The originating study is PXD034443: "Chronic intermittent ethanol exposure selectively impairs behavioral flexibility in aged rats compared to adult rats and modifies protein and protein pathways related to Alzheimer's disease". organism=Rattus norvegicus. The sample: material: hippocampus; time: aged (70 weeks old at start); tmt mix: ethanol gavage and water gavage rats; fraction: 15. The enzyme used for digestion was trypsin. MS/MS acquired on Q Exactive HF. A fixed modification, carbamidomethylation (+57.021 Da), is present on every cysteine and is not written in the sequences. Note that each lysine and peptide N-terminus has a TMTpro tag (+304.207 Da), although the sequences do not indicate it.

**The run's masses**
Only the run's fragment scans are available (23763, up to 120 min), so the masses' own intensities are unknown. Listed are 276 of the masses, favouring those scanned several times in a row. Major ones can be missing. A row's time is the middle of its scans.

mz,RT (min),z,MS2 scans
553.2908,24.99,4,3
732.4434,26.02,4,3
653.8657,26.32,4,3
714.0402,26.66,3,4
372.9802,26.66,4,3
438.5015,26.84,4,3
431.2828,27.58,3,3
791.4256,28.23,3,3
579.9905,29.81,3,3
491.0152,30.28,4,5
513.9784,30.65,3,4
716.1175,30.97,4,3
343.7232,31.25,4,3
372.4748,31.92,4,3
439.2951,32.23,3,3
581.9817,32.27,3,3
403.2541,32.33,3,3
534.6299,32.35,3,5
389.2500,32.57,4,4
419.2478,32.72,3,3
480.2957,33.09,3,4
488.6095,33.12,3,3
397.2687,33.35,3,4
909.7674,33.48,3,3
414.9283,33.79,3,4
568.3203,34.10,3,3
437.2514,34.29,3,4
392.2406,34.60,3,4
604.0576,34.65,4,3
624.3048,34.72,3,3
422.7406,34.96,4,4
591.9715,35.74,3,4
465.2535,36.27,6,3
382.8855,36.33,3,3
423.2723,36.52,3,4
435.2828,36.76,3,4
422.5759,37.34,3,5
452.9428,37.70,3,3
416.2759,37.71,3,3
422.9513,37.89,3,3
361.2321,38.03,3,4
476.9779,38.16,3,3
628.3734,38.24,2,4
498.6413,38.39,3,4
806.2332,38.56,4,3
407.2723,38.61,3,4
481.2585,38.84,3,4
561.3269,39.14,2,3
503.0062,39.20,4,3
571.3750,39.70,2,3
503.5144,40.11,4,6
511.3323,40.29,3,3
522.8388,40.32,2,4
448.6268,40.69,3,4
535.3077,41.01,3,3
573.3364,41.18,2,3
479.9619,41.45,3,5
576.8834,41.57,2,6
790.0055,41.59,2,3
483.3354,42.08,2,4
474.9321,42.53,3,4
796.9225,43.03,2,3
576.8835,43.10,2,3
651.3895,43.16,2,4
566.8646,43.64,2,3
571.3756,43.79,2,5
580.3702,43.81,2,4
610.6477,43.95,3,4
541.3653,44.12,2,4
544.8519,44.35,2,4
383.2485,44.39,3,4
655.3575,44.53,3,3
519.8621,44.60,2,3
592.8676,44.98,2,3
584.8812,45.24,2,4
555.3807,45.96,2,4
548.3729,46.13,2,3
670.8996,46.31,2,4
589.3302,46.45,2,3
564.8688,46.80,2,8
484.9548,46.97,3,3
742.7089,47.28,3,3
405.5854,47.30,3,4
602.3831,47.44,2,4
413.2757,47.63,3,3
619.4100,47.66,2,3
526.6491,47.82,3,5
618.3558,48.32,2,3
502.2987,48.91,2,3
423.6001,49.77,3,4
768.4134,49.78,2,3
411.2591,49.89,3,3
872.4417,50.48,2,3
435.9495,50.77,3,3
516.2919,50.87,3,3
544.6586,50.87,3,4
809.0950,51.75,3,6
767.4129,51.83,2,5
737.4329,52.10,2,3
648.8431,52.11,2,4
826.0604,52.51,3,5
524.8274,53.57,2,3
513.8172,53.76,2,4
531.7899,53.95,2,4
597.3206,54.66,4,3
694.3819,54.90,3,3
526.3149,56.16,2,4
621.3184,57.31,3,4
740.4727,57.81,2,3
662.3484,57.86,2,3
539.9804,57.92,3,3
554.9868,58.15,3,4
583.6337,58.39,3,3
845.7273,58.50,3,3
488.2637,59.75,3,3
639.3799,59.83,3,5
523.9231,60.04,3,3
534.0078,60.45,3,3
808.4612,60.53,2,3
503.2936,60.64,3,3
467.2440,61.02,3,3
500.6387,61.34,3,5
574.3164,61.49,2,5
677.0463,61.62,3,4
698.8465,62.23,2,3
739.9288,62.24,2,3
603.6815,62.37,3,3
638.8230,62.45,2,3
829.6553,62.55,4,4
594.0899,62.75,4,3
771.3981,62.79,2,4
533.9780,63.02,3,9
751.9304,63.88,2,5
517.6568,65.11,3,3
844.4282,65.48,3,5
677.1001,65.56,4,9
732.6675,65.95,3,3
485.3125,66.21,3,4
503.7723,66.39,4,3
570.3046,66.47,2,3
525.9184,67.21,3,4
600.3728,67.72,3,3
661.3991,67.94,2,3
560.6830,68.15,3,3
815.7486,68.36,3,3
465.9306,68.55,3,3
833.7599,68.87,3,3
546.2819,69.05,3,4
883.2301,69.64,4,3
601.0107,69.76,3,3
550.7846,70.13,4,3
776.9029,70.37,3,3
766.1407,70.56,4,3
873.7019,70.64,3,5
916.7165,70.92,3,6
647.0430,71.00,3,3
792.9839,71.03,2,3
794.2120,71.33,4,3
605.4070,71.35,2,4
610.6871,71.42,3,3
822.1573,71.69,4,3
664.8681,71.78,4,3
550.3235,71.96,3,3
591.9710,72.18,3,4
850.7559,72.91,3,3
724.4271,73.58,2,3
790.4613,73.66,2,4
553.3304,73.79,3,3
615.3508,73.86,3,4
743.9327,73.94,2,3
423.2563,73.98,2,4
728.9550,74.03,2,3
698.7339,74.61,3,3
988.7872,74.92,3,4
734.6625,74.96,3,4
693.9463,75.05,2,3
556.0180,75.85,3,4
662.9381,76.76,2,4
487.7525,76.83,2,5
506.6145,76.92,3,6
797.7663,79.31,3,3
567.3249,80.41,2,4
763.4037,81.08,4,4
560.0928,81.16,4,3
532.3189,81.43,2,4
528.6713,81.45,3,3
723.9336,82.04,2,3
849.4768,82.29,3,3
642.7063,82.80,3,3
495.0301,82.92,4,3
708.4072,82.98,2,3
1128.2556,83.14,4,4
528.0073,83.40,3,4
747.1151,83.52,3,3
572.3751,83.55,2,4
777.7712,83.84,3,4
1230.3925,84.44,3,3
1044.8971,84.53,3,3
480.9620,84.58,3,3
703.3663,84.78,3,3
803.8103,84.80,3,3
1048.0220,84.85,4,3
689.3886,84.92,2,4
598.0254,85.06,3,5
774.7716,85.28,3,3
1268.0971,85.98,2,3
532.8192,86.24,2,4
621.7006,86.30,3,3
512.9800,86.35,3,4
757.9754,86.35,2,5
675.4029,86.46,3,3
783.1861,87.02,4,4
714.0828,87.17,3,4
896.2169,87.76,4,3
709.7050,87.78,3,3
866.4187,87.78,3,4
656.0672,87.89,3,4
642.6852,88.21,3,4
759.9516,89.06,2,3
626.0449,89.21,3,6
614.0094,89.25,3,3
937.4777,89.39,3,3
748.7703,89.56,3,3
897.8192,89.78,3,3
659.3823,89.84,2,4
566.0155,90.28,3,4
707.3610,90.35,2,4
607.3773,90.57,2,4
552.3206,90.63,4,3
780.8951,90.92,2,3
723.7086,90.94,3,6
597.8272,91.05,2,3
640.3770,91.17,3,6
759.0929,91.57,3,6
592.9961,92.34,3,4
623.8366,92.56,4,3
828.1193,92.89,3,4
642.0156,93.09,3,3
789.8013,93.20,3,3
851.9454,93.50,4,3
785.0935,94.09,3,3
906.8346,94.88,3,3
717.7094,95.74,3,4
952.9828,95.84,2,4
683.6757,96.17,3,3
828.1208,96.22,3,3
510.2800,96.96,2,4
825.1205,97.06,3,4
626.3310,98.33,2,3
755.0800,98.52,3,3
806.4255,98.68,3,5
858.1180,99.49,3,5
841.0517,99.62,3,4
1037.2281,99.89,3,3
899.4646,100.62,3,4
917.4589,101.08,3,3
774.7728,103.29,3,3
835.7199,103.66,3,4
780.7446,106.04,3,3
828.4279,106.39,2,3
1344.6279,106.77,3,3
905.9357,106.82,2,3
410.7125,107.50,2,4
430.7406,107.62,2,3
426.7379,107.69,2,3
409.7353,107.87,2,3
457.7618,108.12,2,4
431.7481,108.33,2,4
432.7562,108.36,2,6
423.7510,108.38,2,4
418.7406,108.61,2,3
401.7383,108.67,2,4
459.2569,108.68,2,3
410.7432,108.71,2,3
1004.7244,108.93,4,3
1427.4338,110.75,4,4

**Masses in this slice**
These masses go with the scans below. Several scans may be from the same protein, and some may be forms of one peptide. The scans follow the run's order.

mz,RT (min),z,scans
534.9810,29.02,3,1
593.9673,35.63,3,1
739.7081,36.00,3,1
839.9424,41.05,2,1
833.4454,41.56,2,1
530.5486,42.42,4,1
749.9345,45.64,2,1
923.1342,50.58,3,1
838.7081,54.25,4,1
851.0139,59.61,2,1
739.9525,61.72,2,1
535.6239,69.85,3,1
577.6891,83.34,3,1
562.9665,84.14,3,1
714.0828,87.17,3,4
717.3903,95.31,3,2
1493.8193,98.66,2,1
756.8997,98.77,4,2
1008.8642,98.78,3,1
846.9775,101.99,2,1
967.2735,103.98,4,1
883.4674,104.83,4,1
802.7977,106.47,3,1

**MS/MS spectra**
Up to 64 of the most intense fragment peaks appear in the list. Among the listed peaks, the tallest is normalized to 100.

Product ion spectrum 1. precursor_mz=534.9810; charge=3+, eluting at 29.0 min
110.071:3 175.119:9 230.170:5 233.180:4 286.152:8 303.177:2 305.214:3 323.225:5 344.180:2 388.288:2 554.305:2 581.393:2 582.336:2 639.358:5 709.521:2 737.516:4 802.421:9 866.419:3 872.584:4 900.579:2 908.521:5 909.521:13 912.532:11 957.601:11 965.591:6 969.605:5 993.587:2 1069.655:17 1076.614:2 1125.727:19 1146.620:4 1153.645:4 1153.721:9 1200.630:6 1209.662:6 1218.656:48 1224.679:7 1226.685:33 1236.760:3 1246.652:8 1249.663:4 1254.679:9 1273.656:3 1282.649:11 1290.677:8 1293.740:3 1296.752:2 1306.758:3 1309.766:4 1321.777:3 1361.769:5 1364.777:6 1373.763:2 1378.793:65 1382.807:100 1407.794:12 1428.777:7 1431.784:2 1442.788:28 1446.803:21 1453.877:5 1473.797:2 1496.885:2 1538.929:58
Labelled peaks:
- 175.119: y1
- 286.152: y2-17
- 303.177: y2
- 305.214: whole tag
- 582.336: y5-64
- 639.358: y6-64
- 709.521: a1
- 737.516: b1
- 802.421: y7-64
- 866.419: y7
- 872.584: a2
- 900.579: b2
- 957.601: b3
- 1125.727: a5
- 1153.721: b5
- 1236.760: b6-64
Plausible peptides:
#1 KYGPVM[Oxidation]QR - 0.90

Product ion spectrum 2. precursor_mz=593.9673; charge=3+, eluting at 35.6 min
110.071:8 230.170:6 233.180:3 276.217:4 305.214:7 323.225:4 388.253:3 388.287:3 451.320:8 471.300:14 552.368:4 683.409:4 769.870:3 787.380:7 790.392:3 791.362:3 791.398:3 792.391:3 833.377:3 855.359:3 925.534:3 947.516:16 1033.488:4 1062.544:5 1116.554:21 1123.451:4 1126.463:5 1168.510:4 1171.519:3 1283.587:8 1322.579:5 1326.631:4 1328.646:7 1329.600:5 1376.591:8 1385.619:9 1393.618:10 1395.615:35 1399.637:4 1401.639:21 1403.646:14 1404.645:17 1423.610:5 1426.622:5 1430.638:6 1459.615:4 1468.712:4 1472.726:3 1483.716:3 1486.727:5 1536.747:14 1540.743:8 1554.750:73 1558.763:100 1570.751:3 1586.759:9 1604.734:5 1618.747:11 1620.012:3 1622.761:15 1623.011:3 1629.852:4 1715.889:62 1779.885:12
Labelled peaks:
- 110.071: Imm-H
- 305.214: whole tag
- 451.320: y1
- 552.368: y2
- 683.409: y3
- 833.377: b4
- 947.516: y5
- 1033.488: b6-64
- 1062.544: y6
- 1328.646: y8
- 1779.885: prec
Plausible peptides:
#1 M[Oxidation]HEDIEMTK + a sodium ion in place of a proton (+21.982 Da) (site open) - 0.40

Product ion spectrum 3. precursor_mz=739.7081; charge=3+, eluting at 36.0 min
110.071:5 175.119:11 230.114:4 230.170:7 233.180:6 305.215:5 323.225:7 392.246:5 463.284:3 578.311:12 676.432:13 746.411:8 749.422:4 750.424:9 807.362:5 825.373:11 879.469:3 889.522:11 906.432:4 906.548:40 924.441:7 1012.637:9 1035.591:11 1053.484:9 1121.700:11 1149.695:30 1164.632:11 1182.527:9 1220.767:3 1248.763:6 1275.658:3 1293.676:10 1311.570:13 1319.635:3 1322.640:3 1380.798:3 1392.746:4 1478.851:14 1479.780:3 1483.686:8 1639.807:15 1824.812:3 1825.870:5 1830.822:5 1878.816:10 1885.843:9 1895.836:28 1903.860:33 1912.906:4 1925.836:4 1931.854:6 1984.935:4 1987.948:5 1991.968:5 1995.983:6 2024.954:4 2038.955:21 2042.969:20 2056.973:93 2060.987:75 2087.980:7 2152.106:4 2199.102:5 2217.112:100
Labelled peaks:
- 175.119: y1
- 305.215: whole tag
- 392.246: b1
- 463.284: b2
- 578.311: b3
- 807.362: b5-18
- 825.373: b5
- 889.522: y4-17
- 906.432: b6-18
- 906.548: y4
- 924.441: b6
- 1035.591: y5
- 1053.484: b7
- 1164.632: y6
- 1182.527: b8
- 1275.658: y7-18
- 1293.676: y7
- 1311.570: b9
- 1392.746: y8
- 1479.780: y9
- 1639.807: y10
- 1825.870: y12
- 2217.112: prec
Plausible peptides:
#1 SADCSVEEEPW[Oxidation]KR - 0.60
#2 SADCSVEEEP[Oxidation]WKR - 0.15

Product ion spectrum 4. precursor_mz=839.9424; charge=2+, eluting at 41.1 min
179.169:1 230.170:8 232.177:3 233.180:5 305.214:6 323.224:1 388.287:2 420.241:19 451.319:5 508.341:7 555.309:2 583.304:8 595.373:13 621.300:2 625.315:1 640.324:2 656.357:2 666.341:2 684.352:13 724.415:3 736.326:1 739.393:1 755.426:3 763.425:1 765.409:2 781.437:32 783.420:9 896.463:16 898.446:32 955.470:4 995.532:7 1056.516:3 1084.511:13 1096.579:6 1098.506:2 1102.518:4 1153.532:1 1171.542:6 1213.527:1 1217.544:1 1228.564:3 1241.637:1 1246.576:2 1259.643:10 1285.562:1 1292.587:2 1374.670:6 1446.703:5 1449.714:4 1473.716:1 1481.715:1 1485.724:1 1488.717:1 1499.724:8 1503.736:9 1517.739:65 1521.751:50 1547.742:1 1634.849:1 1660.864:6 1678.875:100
Labelled peaks:
- 305.214: whole tag
- 420.241: b1
- 451.319: y1
- 508.341: y2
- 555.309: a2
- 583.304: b2
- 595.373: y3
- 656.357: a3
- 666.341: b3-18
- 684.352: b3
- 724.415: y4
- 755.426: a4
- 763.425: y5-18
- 765.409: b4-18
- 781.437: y5
- 783.420: b4
- 896.463: y6
- 898.446: b5
- 955.470: b6
- 995.532: y7
- 1056.516: a7
- 1084.511: b7
- 1096.579: y8
- 1153.532: b8-18
- 1171.542: b8
- 1228.564: b9
- 1241.637: y9-18
- 1259.643: y9
- 1678.875: prec
Plausible peptides:
#1 DYTVDGESGK - 0.99

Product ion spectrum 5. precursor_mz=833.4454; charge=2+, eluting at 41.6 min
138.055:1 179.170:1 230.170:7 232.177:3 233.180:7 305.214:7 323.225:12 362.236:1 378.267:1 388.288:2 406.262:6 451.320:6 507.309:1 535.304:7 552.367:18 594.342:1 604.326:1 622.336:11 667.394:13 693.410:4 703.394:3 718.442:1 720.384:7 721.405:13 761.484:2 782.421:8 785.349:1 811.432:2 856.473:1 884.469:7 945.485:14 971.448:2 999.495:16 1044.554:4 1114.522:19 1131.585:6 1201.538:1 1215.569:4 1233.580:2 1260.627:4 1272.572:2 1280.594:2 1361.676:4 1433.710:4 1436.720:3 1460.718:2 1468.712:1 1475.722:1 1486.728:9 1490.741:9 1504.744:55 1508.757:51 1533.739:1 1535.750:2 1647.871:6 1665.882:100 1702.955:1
Labelled peaks:
- 305.214: whole tag
- 378.267: a1
- 406.262: b1
- 451.320: y1
- 507.309: a2
- 535.304: b2
- 552.367: y2
- 594.342: a3
- 604.326: b3-18
- 622.336: b3
- 667.394: y3
- 693.410: a4
- 703.394: b4-18
- 721.405: b4
- 782.421: y4
- 856.473: a5
- 884.469: b5
- 945.485: y5
- 999.495: b6
- 1044.554: y6
- 1114.522: b7
- 1131.585: y7
- 1215.569: b8
- 1260.627: y8
- 1665.882: prec
Plausible peptides:
#1 TQ[Deamidated]SVYDDTK - 0.99

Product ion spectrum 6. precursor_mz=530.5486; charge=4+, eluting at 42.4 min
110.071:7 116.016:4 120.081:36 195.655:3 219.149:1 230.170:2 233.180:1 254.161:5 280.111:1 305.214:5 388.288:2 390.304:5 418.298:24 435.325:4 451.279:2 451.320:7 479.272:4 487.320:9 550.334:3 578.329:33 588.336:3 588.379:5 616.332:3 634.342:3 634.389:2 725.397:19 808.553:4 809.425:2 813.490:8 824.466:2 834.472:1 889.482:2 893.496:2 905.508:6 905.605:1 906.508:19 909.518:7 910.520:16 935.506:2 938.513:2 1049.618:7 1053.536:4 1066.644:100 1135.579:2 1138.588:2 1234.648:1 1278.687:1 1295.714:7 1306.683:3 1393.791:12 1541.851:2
Labelled peaks:
- 110.071: Imm-H
- 120.081: Imm-F
- 254.161: PR internal
- 305.214: whole tag
- 390.304: a1
- 418.298: b1
- 451.320: y1
- 479.272: PRPQ internal
- 550.334: a2
- 578.329: b2
- 588.379: y2
- 616.332: PRPQH internal
- 725.397: b3
- 813.490: y4
- 824.466: b4
- 938.513: b5
- 1049.618: y6-17
- 1053.536: b6
- 1066.644: y6
- 1278.687: y8-17
- 1295.714: y8
- 1306.683: b8
- 1541.851: y10
Plausible peptides:
#1 ICFVNDPRPQHK - 0.99

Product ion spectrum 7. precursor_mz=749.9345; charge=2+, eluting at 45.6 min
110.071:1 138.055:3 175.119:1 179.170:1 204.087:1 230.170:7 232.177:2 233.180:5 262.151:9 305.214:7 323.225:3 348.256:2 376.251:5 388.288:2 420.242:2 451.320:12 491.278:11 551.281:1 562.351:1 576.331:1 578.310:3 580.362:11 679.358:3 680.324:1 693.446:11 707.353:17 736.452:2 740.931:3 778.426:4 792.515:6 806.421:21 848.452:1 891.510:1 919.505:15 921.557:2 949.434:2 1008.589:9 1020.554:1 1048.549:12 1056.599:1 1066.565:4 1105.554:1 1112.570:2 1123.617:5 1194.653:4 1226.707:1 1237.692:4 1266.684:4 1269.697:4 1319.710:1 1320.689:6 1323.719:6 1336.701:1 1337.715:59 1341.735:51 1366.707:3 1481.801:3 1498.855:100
Labelled peaks:
- 305.214: whole tag
- 348.256: a1
- 376.251: b1
- 451.320: y1
- 491.278: b2
- 562.351: y2-18
- 578.310: b3
- 580.362: y2
- 679.358: a4
- 693.446: y3
- 707.353: b4
- 740.931: prec-18(2+)
- 778.426: a5
- 792.515: y4
- 806.421: b5
- 891.510: a6
- 919.505: b6
- 921.557: y5
- 1008.589: y6
- 1020.554: a7
- 1048.549: b7
- 1123.617: y7
- 1498.855: prec
Plausible peptides:
#1 ADSEVIEK - 0.99

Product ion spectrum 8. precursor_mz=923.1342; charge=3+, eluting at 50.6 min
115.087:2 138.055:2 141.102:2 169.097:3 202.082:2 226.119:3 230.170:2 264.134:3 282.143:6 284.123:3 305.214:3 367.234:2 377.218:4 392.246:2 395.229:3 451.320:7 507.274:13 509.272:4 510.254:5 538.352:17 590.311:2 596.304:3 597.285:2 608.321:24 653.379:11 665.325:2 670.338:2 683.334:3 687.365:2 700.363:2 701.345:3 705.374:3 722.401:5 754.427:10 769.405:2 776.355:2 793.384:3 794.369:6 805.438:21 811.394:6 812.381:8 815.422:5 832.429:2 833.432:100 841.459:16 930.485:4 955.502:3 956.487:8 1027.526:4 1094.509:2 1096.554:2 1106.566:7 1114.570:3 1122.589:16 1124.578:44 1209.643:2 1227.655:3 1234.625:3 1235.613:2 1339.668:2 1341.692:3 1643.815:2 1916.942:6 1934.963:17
Labelled peaks:
- 141.102: PA-28 internal
- 169.097: PA internal
- 202.082: NS internal
- 226.119: PQ internal
- 264.134: PPS-18 internal
- 282.143: PPS internal
- 284.123: PAN[Deamidated] internal
- 305.214: whole tag
- 392.246: b1
- 395.229: PPSL internal
- 451.320: y1
- 507.274: b2
- 509.272: PPSLN internal
- 538.352: y2
- 590.311: b3-18
- 596.304: PPSLNS internal
- 608.321: b3
- 653.379: y3
- 670.338: y10(2+)
- 687.365: b4-18
- 705.374: b4
- 754.427: y4
- 805.438: a5
- 815.422: b5-18
- 833.432: b5
- 841.459: y5
- 930.485: b6
- 956.487: y6
- 1096.554: b8-18
- 1106.566: y8-18
- 1114.570: b8
- 1124.578: y8
- 1209.643: b9-18
- 1227.655: b9
- 1234.625: y9-18
- 1235.613: y9-17
- 1339.668: y10
- 1341.692: b10
- 1643.815: b13
- 1916.942: y16-18
- 1934.963: y16
Plausible peptides:
#1 SDTPQPPSLNSSQPAN[Deamidated]STDSK - 0.98

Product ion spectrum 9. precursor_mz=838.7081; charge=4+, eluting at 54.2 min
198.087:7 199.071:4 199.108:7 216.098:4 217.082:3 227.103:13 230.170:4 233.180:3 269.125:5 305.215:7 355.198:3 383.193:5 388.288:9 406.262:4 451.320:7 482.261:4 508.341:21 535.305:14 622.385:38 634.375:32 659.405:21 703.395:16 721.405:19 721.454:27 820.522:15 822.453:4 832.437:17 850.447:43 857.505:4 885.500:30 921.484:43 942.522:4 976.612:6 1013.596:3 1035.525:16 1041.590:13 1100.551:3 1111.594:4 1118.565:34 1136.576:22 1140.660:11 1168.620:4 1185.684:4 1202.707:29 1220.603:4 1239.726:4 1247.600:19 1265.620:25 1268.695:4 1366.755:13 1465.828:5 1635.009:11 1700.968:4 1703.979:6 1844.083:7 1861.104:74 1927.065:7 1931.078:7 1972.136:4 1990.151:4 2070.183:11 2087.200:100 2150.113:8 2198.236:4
Labelled peaks:
- 198.087: NT-18 internal
- 199.071: SE-18 internal
- 199.108: EP-28 internal
- 216.098: NT internal
- 217.082: SE internal
- 227.103: EP internal
- 305.215: whole tag
- 383.193: PEGV internal
- 406.262: b1
- 451.320: y1
- 482.261: PEGVV internal
- 508.341: y2
- 535.305: b2
- 622.385: y3
- 634.375: b3
- 659.405: PEK internal
- 703.395: b4-18
- 721.405: b4
- 721.454: y4
- 820.522: y5
- 822.453: a5
- 832.437: b5-18
- 850.447: b5
- 885.500: PEPEK internal
- 921.484: b6
- 942.522: PEKPEG internal
- 976.612: y7
- 1035.525: b7
- 1118.565: b8-18
- 1136.576: b8
- 1185.684: y9-17
- 1202.707: y9
- 1247.600: b9-18
- 1265.620: b9
- 1635.009: y10
- 1844.083: y12-17
- 1861.104: y12
- 1972.136: y13-18
- 1990.151: y13
- 2070.183: y14-17
- 2087.200: y14
- 2150.113: b14
- 2198.236: y15-18
Plausible peptides:
#1 TEVSEANTEPEPEKPEGVVVNGK - 0.99

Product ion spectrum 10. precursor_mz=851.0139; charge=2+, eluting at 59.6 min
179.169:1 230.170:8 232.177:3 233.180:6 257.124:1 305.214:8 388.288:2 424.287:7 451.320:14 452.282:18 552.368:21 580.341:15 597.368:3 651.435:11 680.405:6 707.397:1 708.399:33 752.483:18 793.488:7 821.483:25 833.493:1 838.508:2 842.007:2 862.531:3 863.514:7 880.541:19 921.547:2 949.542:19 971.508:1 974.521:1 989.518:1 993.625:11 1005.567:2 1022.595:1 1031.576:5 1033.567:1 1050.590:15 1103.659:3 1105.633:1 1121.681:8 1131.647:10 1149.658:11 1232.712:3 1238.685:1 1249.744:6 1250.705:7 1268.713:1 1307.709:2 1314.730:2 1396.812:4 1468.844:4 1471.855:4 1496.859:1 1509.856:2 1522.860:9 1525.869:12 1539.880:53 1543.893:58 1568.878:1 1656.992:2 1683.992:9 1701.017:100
Labelled peaks:
- 257.124: QQ internal
- 305.214: whole tag
- 424.287: a1
- 451.320: y1
- 452.282: b1
- 552.368: y2
- 580.341: b2
- 651.435: y3
- 680.405: a3
- 708.399: b3
- 752.483: y4
- 793.488: a4
- 821.483: b4
- 842.007: prec-18(2+)
- 862.531: y5-18
- 863.514: y5-17
- 880.541: y5
- 921.547: a5
- 949.542: b5
- 993.625: y6
- 1022.595: a6
- 1033.567: b6-17
- 1050.590: b6
- 1121.681: y7
- 1131.647: b7-18
- 1149.658: b7
- 1249.744: y8
- 1250.705: b8
- 1701.017: prec
Plausible peptides:
#1 FQQIQTVTK - 0.99

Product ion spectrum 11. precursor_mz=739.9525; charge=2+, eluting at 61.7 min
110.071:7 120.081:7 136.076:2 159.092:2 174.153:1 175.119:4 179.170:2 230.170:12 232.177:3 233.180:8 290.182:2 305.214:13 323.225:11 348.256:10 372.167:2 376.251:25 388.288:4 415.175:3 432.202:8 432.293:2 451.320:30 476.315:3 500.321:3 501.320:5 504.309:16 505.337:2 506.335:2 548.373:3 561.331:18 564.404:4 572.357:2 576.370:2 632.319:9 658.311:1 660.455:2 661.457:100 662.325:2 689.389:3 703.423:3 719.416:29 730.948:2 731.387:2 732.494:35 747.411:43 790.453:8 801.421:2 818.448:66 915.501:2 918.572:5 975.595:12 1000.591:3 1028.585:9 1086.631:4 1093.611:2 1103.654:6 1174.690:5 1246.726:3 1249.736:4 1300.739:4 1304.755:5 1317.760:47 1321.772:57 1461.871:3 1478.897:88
Labelled peaks:
- 159.092: Imm-W
- 305.214: whole tag
- 348.256: a1
- 372.167: QGW internal
- 376.251: b1
- 451.320: y1
- 476.315: a2
- 504.309: b2
- 561.331: b3
- 564.404: y2
- 661.457: y3
- 719.416: a4
- 730.948: prec-18(2+)
- 732.494: y4
- 747.411: b4
- 790.453: a5
- 801.421: b5-17
- 818.448: b5
- 915.501: b6
- 918.572: y5
- 975.595: y6
- 1000.591: a7
- 1028.585: b7
- 1086.631: y7-17
- 1103.654: y7
- 1478.897: prec
Plausible peptides:
#1 AQGWAPLK - 0.99

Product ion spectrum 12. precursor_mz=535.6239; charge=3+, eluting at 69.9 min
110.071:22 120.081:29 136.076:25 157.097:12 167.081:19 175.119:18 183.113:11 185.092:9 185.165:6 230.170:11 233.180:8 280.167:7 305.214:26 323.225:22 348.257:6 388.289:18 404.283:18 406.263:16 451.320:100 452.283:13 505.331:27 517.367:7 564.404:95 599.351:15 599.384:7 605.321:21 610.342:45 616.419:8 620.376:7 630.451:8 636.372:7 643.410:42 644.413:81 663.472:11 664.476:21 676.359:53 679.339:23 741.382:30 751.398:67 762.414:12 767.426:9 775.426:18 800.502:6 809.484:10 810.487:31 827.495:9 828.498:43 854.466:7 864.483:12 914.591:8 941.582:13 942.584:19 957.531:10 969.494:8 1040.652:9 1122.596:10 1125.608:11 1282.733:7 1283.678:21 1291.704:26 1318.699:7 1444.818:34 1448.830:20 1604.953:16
Labelled peaks:
- 110.071: Imm-H
- 175.119: y1
- 305.214: whole tag
- 406.263: b1
- 505.331: b2
- 610.342: y5
- 636.372: b3
- 741.382: y6
- 751.398: b4
- 854.466: y7
- 864.483: b5
- 969.494: y8
Plausible peptides:
#1 TVMDLMGQLHR - 0.99

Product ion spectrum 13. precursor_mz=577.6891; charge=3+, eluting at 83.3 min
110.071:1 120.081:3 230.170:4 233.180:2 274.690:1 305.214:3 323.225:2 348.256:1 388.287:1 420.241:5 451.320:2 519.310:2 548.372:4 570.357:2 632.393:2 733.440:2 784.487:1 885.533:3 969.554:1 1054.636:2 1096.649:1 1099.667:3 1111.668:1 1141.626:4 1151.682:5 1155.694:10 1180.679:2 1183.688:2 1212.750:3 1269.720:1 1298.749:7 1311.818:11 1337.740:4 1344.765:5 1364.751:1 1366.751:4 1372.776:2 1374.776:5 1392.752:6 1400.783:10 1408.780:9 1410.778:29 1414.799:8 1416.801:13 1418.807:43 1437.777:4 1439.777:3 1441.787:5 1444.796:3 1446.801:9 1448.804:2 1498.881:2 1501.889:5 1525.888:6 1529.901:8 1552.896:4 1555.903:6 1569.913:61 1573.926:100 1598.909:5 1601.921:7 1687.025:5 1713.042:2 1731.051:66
Labelled peaks: no assignments
Plausible peptides: none found

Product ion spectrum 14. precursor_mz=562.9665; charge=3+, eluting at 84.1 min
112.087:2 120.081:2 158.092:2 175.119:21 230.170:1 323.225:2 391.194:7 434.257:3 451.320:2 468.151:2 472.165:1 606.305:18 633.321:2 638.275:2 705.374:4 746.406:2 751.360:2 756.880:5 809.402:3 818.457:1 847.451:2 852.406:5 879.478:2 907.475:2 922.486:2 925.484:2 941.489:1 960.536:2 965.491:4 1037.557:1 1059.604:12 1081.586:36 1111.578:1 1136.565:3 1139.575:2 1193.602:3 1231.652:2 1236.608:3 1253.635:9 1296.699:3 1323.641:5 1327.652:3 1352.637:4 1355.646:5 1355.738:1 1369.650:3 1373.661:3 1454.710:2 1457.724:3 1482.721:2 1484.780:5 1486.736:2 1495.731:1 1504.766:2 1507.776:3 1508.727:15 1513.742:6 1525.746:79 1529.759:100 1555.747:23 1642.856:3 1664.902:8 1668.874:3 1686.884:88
Labelled peaks:
- 112.087: Imm-R-17
- 158.092: y1-17
- 175.119: y1
- 391.194: y3
- 434.257: b1
- 633.321: y5
- 746.406: y6
- 847.451: y7
- 941.489: b6
- 960.536: y8
- 1059.604: y9
- 1236.608: y11-17
- 1253.635: y11
- 1296.699: b9
- 1686.884: prec
Plausible peptides:
#1 EGDVLTLLESER plus a sodium ion in place of a proton (+21.982 Da), site not determined - 0.40

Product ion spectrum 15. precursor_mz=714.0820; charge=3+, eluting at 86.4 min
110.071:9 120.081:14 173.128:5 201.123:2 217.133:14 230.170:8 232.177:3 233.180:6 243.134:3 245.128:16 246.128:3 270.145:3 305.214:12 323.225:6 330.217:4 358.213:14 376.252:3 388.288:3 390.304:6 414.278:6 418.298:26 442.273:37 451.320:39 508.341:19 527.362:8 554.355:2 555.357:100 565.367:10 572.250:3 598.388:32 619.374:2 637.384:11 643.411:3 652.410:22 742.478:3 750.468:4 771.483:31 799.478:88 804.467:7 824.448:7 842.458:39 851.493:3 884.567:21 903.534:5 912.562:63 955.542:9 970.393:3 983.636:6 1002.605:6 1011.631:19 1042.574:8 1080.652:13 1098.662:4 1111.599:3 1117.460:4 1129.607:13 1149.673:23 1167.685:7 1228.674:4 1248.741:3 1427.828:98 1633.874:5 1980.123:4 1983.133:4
Labelled peaks:
- 110.071: Imm-H
- 120.081: Imm-F
- 173.128: SI-28 internal
- 201.123: SI internal
- 217.133: PF-28 internal
- 243.134: IE internal
- 245.128: PF internal
- 305.214: whole tag
- 358.213: IPF internal
- 414.278: a1
- 442.273: b1
- 451.320: y1
- 527.362: a2
- 555.357: b2
- 598.388: y2
- 652.410: b3
- 771.483: a4
- 799.478: b4
- 824.448: y4-18
- 842.458: y4
- 884.567: a5
- 912.562: b5
- 955.542: y5
- 983.636: a6
- 1011.631: b6
- 1042.574: y6
- 1080.652: b7-18
- 1098.662: b7
- 1111.599: y7-18
- 1129.607: y7
- 1167.685: b8-18
- 1228.674: y8
- 1427.828: b10
Plausible peptides:
#1 HIPFLVSSIEDFK - 0.99

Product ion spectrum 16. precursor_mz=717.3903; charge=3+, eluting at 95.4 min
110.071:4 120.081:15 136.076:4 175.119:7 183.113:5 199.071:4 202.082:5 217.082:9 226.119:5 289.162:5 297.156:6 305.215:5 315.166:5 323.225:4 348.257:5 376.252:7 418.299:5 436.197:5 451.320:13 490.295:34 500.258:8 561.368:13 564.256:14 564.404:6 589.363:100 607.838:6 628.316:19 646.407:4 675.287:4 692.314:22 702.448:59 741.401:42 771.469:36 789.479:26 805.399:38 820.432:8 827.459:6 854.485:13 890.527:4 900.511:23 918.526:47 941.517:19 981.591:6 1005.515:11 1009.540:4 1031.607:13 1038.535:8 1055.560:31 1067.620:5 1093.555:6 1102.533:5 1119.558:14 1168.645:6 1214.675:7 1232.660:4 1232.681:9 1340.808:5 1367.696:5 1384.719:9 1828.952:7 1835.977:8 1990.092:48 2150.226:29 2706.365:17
Labelled peaks:
- 175.119: y1
- 199.071: SE-18 internal
- 202.082: NS internal
- 217.082: SE internal
- 289.162: y2
- 297.156: LNS-18 internal
- 305.215: whole tag
- 315.166: LNS internal
- 348.257: a1
- 376.252: b1
- 436.197: y3
- 490.295: b2
- 500.258: y4-64
- 561.368: a3
- 564.256: y4
- 589.363: b3
- 628.316: y5-64
- 675.287: y5-17
- 692.314: y5
- 702.448: b4
- 741.401: y6-64
- 771.469: b5-18
- 789.479: b5
- 805.399: y6
- 854.485: y7-64
- 890.527: a6
- 900.511: b6-18
- 918.526: b6
- 941.517: y8-64
- 1005.515: y8
- 1031.607: b7
- 1055.560: y9-64
- 1102.533: y9-17
- 1119.558: y9
- 1168.645: y10-64
- 1214.675: b9-18
- 1232.681: b9
- 1384.719: y12-64
Plausible peptides:
#1 ANVISELNSILQQM[Oxidation]NR - 0.99

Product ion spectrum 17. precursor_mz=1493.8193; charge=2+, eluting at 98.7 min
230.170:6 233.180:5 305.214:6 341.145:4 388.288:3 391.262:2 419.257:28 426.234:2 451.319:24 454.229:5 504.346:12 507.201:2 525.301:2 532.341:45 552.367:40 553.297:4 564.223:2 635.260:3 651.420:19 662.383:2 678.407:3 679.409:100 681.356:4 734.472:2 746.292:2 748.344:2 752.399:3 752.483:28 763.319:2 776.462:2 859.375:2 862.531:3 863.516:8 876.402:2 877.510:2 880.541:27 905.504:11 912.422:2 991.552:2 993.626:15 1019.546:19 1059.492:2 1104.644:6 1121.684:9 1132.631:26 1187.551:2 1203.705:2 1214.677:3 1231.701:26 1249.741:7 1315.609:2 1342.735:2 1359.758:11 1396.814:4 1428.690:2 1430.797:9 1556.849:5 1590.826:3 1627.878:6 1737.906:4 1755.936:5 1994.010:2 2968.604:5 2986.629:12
Relative to scan 10, the neutral mass is about 1285.61 Da heavier. Recurring here: scan 10's y1, y2, y4, y5, y6, y7 and y8. Moved by the same mass: that scan's b1 to 1737.906 (b12 here), b3 to 1994.010 (b14 here).
Labelled peaks:
- 305.214: whole tag
- 341.145: PEN internal
- 391.262: a1
- 419.257: b1
- 451.319: y1
- 454.229: PENL internal
- 504.346: a2
- 507.201: QACF internal
- 532.341: b2
- 552.367: y2
- 553.297: PENLV internal
- 564.223: CFQQ internal
- 651.420: a3
- 662.383: b3-17
- 679.409: b3
- 681.356: PENLVQ internal
- 734.472: y4-18
- 752.483: y4
- 776.462: b4
- 862.531: y5-18
- 863.516: y5-17
- 877.510: a5
- 880.541: y5
- 905.504: b5
- 991.552: a6
- 993.626: y6
- 1019.546: b6
- 1121.684: y7
- 1132.631: b7
- 1203.705: a8
- 1214.677: b8-17
- 1231.701: b8
- 1249.741: y8
- 1342.735: b9-17
- 1359.758: b9
- 1396.814: y9
- 1430.797: b10
- 1556.849: y10
- 1590.826: b11
- 1627.878: y11
- 1737.906: b12
- 1755.936: y12
- 1994.010: b14
- 2986.629: prec
Plausible peptides:
#1 NLFPENLVQACFQQIQTVTK - 0.99

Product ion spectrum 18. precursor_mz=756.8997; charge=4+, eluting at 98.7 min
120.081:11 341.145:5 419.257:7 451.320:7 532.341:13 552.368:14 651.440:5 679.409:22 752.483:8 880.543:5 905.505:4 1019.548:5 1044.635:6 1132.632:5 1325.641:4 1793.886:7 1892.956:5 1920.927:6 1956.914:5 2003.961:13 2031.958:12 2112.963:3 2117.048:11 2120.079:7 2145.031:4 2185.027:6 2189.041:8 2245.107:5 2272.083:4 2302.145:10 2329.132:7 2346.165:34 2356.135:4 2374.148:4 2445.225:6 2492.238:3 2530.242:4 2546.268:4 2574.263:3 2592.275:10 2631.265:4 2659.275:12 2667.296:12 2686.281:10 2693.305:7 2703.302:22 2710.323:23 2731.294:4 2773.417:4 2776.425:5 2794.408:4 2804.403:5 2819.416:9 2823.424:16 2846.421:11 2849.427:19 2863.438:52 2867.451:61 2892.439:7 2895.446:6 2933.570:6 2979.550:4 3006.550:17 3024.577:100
Labelled peaks: no assignments
Plausible peptides: not identified

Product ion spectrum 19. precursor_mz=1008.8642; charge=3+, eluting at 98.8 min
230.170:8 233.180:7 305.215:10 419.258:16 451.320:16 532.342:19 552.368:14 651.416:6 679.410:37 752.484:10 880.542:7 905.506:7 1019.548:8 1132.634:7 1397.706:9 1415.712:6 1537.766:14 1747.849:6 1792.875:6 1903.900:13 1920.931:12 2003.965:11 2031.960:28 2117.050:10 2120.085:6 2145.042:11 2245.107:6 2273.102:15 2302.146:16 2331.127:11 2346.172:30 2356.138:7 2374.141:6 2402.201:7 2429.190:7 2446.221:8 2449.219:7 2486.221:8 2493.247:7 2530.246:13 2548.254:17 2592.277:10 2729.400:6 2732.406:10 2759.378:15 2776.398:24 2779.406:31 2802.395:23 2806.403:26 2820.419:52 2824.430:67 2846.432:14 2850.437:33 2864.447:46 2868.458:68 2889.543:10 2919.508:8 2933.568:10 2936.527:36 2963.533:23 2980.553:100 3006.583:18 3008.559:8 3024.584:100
Labelled peaks: no assignments
Plausible peptides: no confident match

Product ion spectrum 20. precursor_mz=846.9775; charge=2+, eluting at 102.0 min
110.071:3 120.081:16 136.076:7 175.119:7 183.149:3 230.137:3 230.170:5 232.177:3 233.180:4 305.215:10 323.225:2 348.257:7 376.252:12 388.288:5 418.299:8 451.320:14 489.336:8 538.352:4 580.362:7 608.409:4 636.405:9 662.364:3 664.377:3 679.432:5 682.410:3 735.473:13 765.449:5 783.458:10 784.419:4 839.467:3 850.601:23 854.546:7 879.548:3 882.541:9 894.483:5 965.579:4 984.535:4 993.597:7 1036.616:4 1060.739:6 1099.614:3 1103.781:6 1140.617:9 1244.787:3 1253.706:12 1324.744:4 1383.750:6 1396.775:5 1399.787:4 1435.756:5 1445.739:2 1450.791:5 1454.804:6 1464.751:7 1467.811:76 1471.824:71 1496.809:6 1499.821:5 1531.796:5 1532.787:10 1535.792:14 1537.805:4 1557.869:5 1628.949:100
Labelled peaks:
- 120.081: Imm-F
- 175.119: y1
- 305.215: whole tag
- 348.257: a1
- 376.252: b1
- 489.336: b2
- 608.409: a3
- 636.405: b3
- 664.377: y6
- 735.473: b4
- 854.546: a5
- 882.541: b5
- 894.483: y8-64
- 965.579: b6-64
- 1036.616: b7-64
- 1140.617: y10-64
- 1253.706: y11-64
Plausible peptides:
#1 ALFVFM[Oxidation]ALSFAR - 0.90

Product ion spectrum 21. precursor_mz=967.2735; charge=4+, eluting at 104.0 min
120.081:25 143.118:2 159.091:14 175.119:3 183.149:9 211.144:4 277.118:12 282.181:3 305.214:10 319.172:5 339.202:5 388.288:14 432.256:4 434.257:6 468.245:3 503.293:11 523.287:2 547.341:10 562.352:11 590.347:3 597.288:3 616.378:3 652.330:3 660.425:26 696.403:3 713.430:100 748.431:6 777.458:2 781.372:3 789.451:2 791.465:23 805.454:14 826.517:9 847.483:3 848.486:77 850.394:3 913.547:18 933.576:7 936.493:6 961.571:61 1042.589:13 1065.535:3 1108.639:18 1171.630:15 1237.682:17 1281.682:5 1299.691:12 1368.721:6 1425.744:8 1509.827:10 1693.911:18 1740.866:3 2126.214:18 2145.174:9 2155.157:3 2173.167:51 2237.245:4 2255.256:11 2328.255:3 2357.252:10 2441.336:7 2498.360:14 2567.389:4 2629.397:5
Labelled peaks:
- 120.081: Imm-F
- 159.091: Imm-W
- 175.119: y1
- 183.149: PI-28 internal
- 211.144: PI internal
- 277.118: FE internal
- 282.181: PIA internal
- 305.214: whole tag
- 319.172: y3
- 339.202: PIQ internal
- 432.256: y4
- 434.257: b1
- 468.245: PIQE internal
- 503.293: y5
- 523.287: PSPIQ internal
- 547.341: b2
- 562.352: EK internal
- 597.288: PIQEE internal
- 616.378: y6
- 652.330: PSPIQE internal
- 660.425: b3
- 696.403: y7-17
- 713.430: y7
- 748.431: WEK internal
- 791.465: b4
- 805.454: GWEK internal
- 826.517: y8
- 848.486: b5
- 913.547: y9
- 933.576: a6
- 961.571: b6
- 1042.589: y10
- 1108.639: b7
- 1171.630: y11
- 1237.682: b8
- 1281.682: y12-18
- 1299.691: y12
- 1368.721: b9
- 1425.744: b10
- 1509.827: y14
- 1693.911: y16
- 1740.866: b12
- 2126.214: y17
- 2145.174: a13
- 2155.157: b13-18
- 2173.167: b13
- 2237.245: y18-18
- 2255.256: y18
- 2357.252: b15
- 2441.336: y19
- 2498.360: y20
- 2567.389: b17
- 2629.397: y21
Plausible peptides:
#1 ELLMGIFEMGWEKPSPIQEESIPIALSGR - 0.99

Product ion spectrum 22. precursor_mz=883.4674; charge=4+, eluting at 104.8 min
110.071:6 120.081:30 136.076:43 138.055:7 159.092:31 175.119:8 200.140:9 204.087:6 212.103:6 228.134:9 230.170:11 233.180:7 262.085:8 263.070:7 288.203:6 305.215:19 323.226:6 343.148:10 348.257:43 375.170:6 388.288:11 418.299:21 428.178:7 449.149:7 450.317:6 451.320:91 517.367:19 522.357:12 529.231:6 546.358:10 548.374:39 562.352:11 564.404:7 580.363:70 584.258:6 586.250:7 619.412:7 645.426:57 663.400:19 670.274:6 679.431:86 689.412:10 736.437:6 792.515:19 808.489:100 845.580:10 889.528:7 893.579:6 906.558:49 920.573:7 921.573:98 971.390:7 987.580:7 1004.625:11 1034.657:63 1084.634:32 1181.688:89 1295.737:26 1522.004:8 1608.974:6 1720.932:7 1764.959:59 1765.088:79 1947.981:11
Labelled peaks:
- 136.076: Imm-Y
- 159.092: Imm-W
- 200.140: VQ-28 internal
- 212.103: NP internal
- 228.134: VQ internal
- 262.085: M[Oxidation]N internal
- 263.070: DM[Oxidation] internal
- 305.215: whole tag
- 375.170: LM[Oxidation]N internal
- 418.299: b1
- 428.178: PTND internal
- 449.149: WDM[Oxidation] internal
- 451.320: y1
- 517.367: b2
- 562.352: y2-18
- 580.363: y2
- 645.426: b3
- 679.431: y3
- 792.515: y4
- 808.489: b4
- 889.528: y5-17
- 893.579: a5
- 906.558: y5
- 921.573: b5
- 1034.657: b6
- 1181.688: b7
- 1295.737: b8
- 1947.981: b15-17
Plausible peptides:
#1 LVQYLLM[Oxidation]NPTNDGGQWDM[Oxidation]LVNIVEK - 0.99

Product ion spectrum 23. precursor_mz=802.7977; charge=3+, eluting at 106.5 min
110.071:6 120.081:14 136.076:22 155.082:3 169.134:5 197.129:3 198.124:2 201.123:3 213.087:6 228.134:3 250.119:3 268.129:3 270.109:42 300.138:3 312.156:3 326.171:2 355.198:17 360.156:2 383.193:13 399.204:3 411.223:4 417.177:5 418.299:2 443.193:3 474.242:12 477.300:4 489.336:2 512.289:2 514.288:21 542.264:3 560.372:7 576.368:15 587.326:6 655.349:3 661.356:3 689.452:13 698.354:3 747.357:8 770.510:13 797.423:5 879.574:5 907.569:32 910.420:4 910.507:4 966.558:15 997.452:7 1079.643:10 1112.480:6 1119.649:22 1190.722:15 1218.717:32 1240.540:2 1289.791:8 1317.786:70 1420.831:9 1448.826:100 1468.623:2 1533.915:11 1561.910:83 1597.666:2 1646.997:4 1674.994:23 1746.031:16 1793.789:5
Labelled peaks:
- 110.071: Imm-H
- 120.081: Imm-F
- 155.082: PG internal
- 213.087: PD internal
- 270.109: PGD internal
- 312.156: PDV internal
- 383.193: PGDI internal
- 411.223: PDVV internal
- 417.177: FPGD internal
- 418.299: b1
- 489.336: b2
- 514.288: y5
- 542.264: PDVVM internal
- 560.372: b3
- 655.349: PDVVML internal
- 661.356: y6
- 770.510: b5
- 879.574: a6
- 907.569: b6
- 1119.649: b8
- 1190.722: a9
- 1218.717: b9
- 1289.791: a10
- 1317.786: b10
- 1420.831: a11
- 1448.826: b11
- 1533.915: a12
- 1561.910: b12
- 1646.997: a13
- 1674.994: b13
- 1746.031: b14
Plausible peptides:
#1 LAAPIHPDVVMLIAFPGDIL - 0.99

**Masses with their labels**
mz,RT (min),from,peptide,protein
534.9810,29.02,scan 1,KYGPVM[Oxidation]QR,Nckap1
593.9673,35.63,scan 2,M[Oxidation]HEDIEMTK + a sodium ion in place of a proton (+21.982 Da) (site open) (only a guess),"Slc1a2, if the peptide is right"
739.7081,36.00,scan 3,SADCSVEEEPW[Oxidation]KR (uncertain),"Slc1a2, if the peptide is right"
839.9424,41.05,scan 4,DYTVDGESGK,Srp68
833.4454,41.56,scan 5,TQ[Deamidated]SVYDDTK,Slc1a2
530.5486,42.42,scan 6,ICFVNDPRPQHK,Blmh
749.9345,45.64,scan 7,ADSEVIEK,Utrn
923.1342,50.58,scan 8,SDTPQPPSLNSSQPAN[Deamidated]STDSK,Shank2
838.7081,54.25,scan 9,TEVSEANTEPEPEKPEGVVVNGK,Add2
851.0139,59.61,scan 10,FQQIQTVTK,Slc1a2
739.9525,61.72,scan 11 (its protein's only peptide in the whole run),AQGWAPLK,Cpne1 (rests on one peptide)
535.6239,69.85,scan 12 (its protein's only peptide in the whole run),TVMDLMGQLHR,Rabggtb (rests on one peptide)
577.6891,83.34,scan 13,unlabelled,-
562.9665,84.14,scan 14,"EGDVLTLLESER, carrying a sodium ion in place of a proton (+21.982 Da) at an undetermined site (only a guess)","Rps28, if the peptide is right"
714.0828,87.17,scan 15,HIPFLVSSIEDFK,Nckap1
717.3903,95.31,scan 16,ANVISELNSILQQM[Oxidation]NR,Shank2
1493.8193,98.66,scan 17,NLFPENLVQACFQQIQTVTK,Slc1a2
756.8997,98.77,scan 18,unlabelled,-
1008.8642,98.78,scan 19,unlabelled,-
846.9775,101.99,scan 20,ALFVFM[Oxidation]ALSFAR,Nckap1
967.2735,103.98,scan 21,ELLMGIFEMGWEKPSPIQEESIPIALSGR,Ddx6
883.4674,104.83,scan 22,LVQYLLM[Oxidation]NPTNDGGQWDM[Oxidation]LVNIVEK,Blmh
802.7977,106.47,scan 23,LAAPIHPDVVMLIAFPGDIL,Slc1a2

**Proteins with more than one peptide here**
- Scans 1, 15 and 20: 3 peptides of Nck-associated protein 1 (Nckap1, P55161). These scans cover residues 368-379, 421-428 and 931-943 of its 1128 residues.
- Scans 5, 10, 17 and 23: 4 peptides of Excitatory amino acid transporter 2 (Slc1a2, P31596). These scans cover residues 66-85, 174-193 and 518-526 of its 573 residues. Scans 2 and 3 may belong here too.
- Scans 6 and 22: 2 peptides of Bleomycin hydrolase (Blmh, P70645). These scans cover residues 132-156 and 268-279 of its 454 residues.
- Scans 8 and 16: 2 peptides of SH3 and multiple ankyrin repeat domains protein 2 (Shank2, Q9QX74). These scans cover residues 1068-1088 and 1246-1261 of its 1474 residues.